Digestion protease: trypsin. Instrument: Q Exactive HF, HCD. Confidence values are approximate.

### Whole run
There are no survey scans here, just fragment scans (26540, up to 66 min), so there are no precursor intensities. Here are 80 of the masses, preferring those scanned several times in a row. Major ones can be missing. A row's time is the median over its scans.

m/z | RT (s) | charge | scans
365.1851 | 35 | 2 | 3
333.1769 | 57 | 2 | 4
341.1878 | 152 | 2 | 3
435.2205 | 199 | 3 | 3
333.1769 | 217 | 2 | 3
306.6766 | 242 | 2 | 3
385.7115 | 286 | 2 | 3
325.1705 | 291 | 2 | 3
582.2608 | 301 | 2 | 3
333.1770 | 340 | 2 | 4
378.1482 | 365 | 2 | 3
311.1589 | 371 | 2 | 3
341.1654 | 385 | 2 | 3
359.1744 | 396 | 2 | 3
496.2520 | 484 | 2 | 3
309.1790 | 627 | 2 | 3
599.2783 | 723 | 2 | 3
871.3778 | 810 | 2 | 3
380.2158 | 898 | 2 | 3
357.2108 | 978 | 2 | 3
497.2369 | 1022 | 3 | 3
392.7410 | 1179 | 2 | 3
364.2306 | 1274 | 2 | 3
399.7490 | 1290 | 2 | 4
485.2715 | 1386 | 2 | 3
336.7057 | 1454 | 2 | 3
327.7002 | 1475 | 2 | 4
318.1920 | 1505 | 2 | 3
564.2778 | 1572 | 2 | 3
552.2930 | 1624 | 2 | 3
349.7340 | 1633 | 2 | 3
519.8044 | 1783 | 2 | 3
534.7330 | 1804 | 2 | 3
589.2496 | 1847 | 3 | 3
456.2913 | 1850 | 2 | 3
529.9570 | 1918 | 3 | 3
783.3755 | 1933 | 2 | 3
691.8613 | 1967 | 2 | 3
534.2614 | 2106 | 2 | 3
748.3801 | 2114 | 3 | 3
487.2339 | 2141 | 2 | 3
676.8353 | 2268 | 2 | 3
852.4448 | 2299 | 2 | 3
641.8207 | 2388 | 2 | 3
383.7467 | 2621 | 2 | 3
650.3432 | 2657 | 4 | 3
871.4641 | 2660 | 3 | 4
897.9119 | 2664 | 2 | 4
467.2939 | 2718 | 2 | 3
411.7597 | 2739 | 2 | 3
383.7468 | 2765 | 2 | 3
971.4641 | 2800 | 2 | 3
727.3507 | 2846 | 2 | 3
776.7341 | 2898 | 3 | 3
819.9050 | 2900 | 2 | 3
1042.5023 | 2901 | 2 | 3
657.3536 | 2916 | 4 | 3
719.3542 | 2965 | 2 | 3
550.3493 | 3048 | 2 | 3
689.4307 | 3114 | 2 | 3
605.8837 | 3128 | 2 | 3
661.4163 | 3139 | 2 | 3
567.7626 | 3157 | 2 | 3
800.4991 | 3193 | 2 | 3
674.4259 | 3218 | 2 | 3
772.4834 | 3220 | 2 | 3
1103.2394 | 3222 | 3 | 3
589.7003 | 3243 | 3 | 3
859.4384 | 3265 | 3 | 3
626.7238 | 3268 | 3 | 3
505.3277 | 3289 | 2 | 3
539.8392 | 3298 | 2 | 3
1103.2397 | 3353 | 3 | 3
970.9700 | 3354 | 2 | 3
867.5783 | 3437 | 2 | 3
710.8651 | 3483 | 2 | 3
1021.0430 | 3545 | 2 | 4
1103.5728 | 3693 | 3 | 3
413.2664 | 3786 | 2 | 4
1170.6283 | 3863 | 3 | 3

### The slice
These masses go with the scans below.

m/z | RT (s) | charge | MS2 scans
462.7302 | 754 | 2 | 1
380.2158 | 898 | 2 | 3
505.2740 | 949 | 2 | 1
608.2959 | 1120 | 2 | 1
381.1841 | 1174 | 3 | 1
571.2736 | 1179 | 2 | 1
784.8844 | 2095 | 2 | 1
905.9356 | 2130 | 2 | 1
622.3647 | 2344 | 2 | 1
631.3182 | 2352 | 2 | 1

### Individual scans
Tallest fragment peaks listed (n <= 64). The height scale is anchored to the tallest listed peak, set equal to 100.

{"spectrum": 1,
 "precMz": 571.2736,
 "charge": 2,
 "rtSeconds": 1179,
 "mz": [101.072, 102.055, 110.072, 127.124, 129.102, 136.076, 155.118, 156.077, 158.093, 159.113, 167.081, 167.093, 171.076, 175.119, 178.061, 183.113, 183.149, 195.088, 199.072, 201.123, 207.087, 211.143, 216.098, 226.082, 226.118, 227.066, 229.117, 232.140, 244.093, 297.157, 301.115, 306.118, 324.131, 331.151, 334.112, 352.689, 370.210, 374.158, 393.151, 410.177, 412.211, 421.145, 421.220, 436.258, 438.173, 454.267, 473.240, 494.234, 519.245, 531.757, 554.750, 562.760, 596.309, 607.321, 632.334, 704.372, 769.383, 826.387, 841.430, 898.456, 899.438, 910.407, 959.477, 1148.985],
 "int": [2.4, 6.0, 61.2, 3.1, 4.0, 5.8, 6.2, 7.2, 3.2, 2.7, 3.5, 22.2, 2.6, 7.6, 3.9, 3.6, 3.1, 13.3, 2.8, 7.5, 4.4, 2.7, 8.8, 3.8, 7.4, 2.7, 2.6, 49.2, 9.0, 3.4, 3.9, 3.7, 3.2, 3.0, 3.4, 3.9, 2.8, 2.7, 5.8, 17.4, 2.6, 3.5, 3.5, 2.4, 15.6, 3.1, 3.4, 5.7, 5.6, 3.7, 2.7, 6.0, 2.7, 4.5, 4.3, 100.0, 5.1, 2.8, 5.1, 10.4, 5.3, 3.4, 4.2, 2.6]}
ID: NEGHPLFDGR
Confidence: almost certain
Fragment ions: imm(E) 102.055, imm(H) 110.072, y1-NH3 158.093, internal-GH-CO 167.093, y1 175.119, internal-PL-CO 183.149, internal-GH 195.088, internal-PL 211.143, a2 216.098, b2-H2O 226.082, b2-NH3 227.066, y2 232.140, b2 244.093, b3 301.115, internal-EGH-H2O 306.118, internal-EGH 324.131, y6(2+) 352.689, a4 410.177, y7-H2O(2+) 412.211, b4-NH3 421.145, y7(2+) 421.220, b4 438.173, internal-PLFD 473.240, y4 494.234, p-NH3(2+) 562.760, y5 607.321, y6 704.372, y7 841.430, y8 898.456, b8 910.407

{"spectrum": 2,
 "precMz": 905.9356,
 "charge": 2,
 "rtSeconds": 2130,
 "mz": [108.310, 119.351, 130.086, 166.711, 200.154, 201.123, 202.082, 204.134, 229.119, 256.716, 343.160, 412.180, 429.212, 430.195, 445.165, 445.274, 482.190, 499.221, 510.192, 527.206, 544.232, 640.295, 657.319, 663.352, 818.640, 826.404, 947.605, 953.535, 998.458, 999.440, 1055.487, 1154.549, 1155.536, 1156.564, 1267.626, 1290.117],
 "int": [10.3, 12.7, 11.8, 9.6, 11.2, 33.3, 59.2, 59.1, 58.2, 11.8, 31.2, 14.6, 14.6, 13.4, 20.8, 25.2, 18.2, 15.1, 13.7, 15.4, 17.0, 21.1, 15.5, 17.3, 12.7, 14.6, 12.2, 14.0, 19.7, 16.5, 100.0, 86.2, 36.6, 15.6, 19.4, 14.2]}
ID: VENSNIVGGDYSMQIGK
Confidence: almost certain
Fragment ions: y1-NH3 130.086, a2 201.123, internal-NS 202.082, y2 204.134, b2 229.119, b3 343.160, b4-H2O 412.180, b4 430.195, internal-ENSN 445.165, y4 445.274, b5-NH3 527.206, b5 544.232, b6-NH3 640.295, b6 657.319, y6 663.352, y7 826.404, y9 998.458, y10 1055.487, y11 1154.549, y12 1267.626

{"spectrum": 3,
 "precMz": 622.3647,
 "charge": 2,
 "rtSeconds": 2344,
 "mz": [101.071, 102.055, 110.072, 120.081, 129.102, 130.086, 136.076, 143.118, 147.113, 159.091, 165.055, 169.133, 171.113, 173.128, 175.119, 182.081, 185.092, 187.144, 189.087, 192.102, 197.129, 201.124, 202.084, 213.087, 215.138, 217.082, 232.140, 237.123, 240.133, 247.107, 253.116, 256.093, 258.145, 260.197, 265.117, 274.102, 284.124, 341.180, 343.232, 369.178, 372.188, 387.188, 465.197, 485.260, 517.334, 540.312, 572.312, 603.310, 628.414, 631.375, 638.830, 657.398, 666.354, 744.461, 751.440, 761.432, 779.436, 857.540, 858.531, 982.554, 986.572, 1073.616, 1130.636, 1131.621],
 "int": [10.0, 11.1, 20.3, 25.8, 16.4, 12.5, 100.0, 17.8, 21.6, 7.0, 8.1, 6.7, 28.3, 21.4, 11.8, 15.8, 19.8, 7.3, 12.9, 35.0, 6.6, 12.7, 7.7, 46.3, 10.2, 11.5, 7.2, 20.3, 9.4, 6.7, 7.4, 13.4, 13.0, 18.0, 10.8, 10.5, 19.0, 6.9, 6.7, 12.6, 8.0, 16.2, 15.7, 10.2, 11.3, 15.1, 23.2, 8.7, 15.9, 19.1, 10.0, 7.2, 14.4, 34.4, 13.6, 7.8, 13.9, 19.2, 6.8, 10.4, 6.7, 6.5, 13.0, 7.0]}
ID: LGSEIINSGIIK
Confidence: almost certain
Fragment ions: imm(E) 102.055, y1-H2O 129.102, y1-NH3 130.086, a2 143.118, y1 147.113, b2 171.113, b3-H2O 240.133, internal-GSE-H2O 256.093, b3 258.145, y2 260.197, internal-GSE 274.102, b4-H2O 369.178, internal-INSG 372.188, b4 387.188, y5 517.334, y6 631.375, y7 744.461, y8 857.540, y10 1073.616, y11 1130.636

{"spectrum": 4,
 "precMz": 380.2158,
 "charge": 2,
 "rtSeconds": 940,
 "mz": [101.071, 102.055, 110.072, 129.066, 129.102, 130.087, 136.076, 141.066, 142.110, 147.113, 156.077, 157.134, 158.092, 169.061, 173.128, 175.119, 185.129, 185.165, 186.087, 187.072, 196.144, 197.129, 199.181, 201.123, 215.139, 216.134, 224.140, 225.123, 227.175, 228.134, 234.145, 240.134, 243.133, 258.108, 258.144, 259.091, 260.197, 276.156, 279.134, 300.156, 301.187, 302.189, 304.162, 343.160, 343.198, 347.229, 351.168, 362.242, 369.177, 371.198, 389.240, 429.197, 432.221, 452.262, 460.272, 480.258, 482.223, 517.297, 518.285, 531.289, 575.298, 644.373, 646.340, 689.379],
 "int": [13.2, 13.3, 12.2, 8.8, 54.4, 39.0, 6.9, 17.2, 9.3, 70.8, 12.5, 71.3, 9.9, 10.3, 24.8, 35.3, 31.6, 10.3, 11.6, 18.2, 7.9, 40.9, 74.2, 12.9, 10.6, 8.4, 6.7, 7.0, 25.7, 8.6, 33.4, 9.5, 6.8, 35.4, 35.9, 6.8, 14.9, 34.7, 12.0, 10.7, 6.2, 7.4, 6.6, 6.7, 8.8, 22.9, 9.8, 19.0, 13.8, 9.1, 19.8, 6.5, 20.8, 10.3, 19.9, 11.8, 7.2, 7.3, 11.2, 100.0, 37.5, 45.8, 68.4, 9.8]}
ID: IADALEK
Confidence: almost certain
Fragment ions: imm(E) 102.055, y1-H2O 129.102, y1-NH3 130.087, y1 147.113, a2 157.134, b2 185.129, internal-ADA 258.108, y2-H2O 258.144, y2 276.156, b3 300.156, y3 389.240, internal-DALE 429.197, y4 460.272, y5 575.298, y6 646.340

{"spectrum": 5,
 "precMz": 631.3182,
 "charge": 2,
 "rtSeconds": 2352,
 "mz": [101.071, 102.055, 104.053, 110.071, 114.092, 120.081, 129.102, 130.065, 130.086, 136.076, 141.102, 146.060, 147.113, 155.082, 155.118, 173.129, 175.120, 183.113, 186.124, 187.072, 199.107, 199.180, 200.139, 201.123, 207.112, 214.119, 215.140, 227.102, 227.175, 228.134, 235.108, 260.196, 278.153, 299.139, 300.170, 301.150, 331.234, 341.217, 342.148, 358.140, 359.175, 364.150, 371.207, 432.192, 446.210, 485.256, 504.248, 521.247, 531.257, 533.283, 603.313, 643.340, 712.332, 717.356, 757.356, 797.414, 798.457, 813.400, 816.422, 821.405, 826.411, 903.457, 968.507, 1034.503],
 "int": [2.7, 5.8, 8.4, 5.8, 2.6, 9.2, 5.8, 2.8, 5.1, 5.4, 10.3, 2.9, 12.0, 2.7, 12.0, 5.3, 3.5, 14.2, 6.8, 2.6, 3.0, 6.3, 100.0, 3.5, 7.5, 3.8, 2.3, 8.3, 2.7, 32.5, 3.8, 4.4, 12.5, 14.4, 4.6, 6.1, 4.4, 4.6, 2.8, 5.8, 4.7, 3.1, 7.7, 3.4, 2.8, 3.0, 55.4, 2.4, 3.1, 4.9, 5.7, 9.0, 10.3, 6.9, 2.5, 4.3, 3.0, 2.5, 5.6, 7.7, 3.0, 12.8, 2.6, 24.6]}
ID: NIMSVNVPEMK
Confidence: almost certain
Fragment ions: imm(E) 102.055, imm(M) 104.053, y1-H2O 129.102, y1-NH3 130.086, y1 147.113, internal-VN-CO 186.124, internal-PE-CO 199.107, a2 200.139, internal-VN 214.119, internal-PE 227.102, b2 228.134, y2 278.153, internal-SVN 301.150, b3-NH3 342.148, internal-PEM 358.140, b3 359.175, internal-MSVN 432.192, b4 446.210, y4 504.248, y5 603.313, y6 717.356, y7 816.422, y8 903.457, y9 1034.503

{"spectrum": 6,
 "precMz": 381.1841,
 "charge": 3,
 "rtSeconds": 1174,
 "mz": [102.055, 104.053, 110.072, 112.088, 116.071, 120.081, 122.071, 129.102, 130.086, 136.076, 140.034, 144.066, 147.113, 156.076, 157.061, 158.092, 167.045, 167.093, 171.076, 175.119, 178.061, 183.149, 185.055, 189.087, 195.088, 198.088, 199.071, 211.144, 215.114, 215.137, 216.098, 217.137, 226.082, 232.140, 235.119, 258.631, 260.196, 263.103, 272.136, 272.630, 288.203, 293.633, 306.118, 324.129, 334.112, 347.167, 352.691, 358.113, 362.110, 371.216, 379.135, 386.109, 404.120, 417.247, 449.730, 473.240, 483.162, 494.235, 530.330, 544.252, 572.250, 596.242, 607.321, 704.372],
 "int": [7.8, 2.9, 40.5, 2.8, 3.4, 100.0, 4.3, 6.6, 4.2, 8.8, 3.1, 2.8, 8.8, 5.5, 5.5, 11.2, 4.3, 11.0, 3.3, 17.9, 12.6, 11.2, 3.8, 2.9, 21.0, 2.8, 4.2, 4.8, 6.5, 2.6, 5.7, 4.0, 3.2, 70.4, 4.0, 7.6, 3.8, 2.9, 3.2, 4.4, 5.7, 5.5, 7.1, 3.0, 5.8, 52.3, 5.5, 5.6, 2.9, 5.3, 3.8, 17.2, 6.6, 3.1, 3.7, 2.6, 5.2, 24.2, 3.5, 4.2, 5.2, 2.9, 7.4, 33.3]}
The same neutral mass as scan 1, in a different charge state and at about the same time. Recurring here: scan 1's y1, y2, y4, y5, y6 and y6(2+).
ID: NEGHPLFDGR
Confidence: almost certain
Fragment ions: imm(E) 102.055, imm(H) 110.072, imm(R-NH3) 112.088, imm(F) 120.081, y1-NH3 158.092, internal-GH-CO 167.093, y1 175.119, internal-PL-CO 183.149, internal-GH 195.088, internal-PL 211.144, y2-NH3 215.114, a2 216.098, b2-H2O 226.082, y2 232.140, internal-HP 235.119, internal-FD 263.103, internal-EGH-H2O 306.118, internal-EGH 324.129, y3 347.167, y6(2+) 352.691, y8(2+) 449.730, internal-PLFD 473.240, y4 494.235, y5 607.321, y6 704.372

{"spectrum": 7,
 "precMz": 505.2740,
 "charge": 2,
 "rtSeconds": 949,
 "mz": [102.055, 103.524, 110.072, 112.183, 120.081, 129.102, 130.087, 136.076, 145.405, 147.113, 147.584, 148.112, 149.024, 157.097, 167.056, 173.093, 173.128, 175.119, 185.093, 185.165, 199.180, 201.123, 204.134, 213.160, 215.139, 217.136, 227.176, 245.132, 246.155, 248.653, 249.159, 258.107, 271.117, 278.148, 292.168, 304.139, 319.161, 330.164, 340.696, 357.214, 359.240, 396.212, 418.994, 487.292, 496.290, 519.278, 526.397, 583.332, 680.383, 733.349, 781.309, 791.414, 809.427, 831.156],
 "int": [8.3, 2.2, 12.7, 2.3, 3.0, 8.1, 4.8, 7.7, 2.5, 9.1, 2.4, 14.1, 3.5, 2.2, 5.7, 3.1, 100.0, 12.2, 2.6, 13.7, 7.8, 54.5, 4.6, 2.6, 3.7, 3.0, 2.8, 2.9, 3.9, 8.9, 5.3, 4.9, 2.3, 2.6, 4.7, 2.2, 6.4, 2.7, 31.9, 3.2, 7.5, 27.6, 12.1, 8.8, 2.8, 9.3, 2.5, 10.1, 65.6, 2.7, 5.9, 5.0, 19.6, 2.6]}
ID: SLEPSHLAR
Confidence: almost certain
Fragment ions: imm(E) 102.055, imm(H) 110.072, internal-PS-CO 157.097, a2 173.128, y1 175.119, internal-PS 185.093, b2 201.123, y2 246.155, y4(2+) 248.653, y5(2+) 292.168, b3 330.164, y6(2+) 340.696, y3 359.240, y7-H2O(2+) 396.212, y4 496.290, y5 583.332, y6 680.383, y7-H2O 791.414, y7 809.427

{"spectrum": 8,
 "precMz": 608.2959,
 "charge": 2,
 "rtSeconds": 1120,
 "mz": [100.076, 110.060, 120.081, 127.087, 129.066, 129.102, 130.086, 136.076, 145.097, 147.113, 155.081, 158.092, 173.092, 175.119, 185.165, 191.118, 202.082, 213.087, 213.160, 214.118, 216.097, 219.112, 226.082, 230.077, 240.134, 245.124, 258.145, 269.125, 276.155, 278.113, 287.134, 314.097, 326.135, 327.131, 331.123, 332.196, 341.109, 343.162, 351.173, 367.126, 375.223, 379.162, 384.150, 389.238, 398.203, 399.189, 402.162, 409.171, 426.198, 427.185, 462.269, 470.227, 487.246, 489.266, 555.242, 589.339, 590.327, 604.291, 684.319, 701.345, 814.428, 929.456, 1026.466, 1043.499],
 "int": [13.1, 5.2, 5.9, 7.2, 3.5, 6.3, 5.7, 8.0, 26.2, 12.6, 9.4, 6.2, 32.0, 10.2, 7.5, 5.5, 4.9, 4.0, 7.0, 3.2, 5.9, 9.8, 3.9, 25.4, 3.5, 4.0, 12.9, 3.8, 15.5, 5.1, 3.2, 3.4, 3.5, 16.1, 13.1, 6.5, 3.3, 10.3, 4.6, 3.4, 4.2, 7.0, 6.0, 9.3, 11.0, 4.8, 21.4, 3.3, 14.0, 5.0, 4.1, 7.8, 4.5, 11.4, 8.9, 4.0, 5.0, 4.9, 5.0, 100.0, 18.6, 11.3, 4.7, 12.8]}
ID: ATNDLPDNVEK
Confidence: almost certain
Fragment ions: y1-H2O 129.102, y1-NH3 130.086, a2 145.097, y1 147.113, b2-H2O 155.081, b2 173.092, internal-ND-CO 202.082, internal-PD 213.087, internal-NV 214.118, internal-TN 216.097, internal-ND 230.077, y2-H2O 258.145, b3-H2O 269.125, y2 276.155, b3 287.134, internal-PDN 327.131, internal-TND 331.123, internal-NDL 343.162, y6(2+) 351.173, y3 375.223, b4-H2O 384.150, b4 402.162, internal-PDNV 426.198, y4 489.266, internal-PDNVE 555.242, y5 604.291, y6-NH3 684.319, y6 701.345, y7 814.428, y8 929.456, y9-NH3 1026.466, y9 1043.499

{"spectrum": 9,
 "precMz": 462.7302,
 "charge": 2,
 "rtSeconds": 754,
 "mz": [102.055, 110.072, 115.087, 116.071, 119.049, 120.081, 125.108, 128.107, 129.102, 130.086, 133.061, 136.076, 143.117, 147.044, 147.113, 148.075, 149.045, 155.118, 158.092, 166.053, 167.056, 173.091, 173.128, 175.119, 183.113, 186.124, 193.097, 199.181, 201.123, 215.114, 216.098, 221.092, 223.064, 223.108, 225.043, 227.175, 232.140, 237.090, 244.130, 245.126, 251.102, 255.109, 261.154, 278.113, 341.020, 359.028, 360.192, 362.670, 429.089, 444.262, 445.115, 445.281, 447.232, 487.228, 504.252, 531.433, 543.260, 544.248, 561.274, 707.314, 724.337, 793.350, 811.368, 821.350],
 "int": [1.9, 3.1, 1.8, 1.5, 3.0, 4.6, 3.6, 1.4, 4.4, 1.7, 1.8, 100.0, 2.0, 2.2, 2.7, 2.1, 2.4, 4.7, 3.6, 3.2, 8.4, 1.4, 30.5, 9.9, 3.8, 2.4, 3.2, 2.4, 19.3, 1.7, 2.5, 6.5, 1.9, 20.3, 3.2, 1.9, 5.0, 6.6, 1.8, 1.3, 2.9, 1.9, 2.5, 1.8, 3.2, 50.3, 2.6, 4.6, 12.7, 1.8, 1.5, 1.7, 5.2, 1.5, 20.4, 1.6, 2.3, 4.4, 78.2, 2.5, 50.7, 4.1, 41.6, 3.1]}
ID: LSYGGSQGR
Confidence: almost certain
Fragment ions: imm(Y) 136.076, y1-NH3 158.092, a2 173.128, y1 175.119, b2-H2O 183.113, internal-YG-CO 193.097, b2 201.123, y2-NH3 215.114, internal-SQ 216.098, internal-YG 221.092, internal-SY-CO 223.108, y2 232.140, internal-SY 251.102, internal-YGG 278.113, y7(2+) 362.670, y4 447.232, y5-NH3 487.228, y5 504.252, y6-H2O 543.260, y6-NH3 544.248, y6 561.274, y7-NH3 707.314, y7 724.337, y8 811.368

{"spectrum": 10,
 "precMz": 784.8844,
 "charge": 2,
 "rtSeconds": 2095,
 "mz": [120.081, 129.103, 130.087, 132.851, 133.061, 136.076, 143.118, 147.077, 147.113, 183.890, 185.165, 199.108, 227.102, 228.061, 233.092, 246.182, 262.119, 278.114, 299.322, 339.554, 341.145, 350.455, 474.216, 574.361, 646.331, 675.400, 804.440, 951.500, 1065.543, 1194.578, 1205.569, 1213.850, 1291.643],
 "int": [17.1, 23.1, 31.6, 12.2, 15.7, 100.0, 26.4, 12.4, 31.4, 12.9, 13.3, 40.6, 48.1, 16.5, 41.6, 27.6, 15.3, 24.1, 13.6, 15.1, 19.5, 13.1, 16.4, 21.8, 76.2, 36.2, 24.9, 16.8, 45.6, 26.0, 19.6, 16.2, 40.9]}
ID: YNPENFETGTGIVK
Confidence: almost certain
Fragment ions: imm(F) 120.081, y1-H2O 129.103, y1-NH3 130.087, imm(Y) 136.076, y1 147.113, internal-PE-CO 199.108, internal-PE 227.102, y2 246.182, internal-NF 262.119, b2 278.114, internal-NPE 341.145, y6 574.361, y12(2+) 646.331, y7 675.400, y8 804.440, y9 951.500, y10 1065.543, y11 1194.578, y12 1291.643

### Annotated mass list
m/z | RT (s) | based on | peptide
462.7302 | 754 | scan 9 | LSYGGSQGR
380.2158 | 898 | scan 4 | IADALEK
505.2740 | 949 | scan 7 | SLEPSHLAR
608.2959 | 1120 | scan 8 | ATNDLPDNVEK
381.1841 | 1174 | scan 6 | NEGHPLFDGR
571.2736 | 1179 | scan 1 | NEGHPLFDGR
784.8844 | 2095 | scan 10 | YNPENFETGTGIVK
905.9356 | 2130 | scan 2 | VENSNIVGGDYSMQIGK
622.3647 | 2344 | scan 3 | LGSEIINSGIIK
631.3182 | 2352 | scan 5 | NIMSVNVPEMK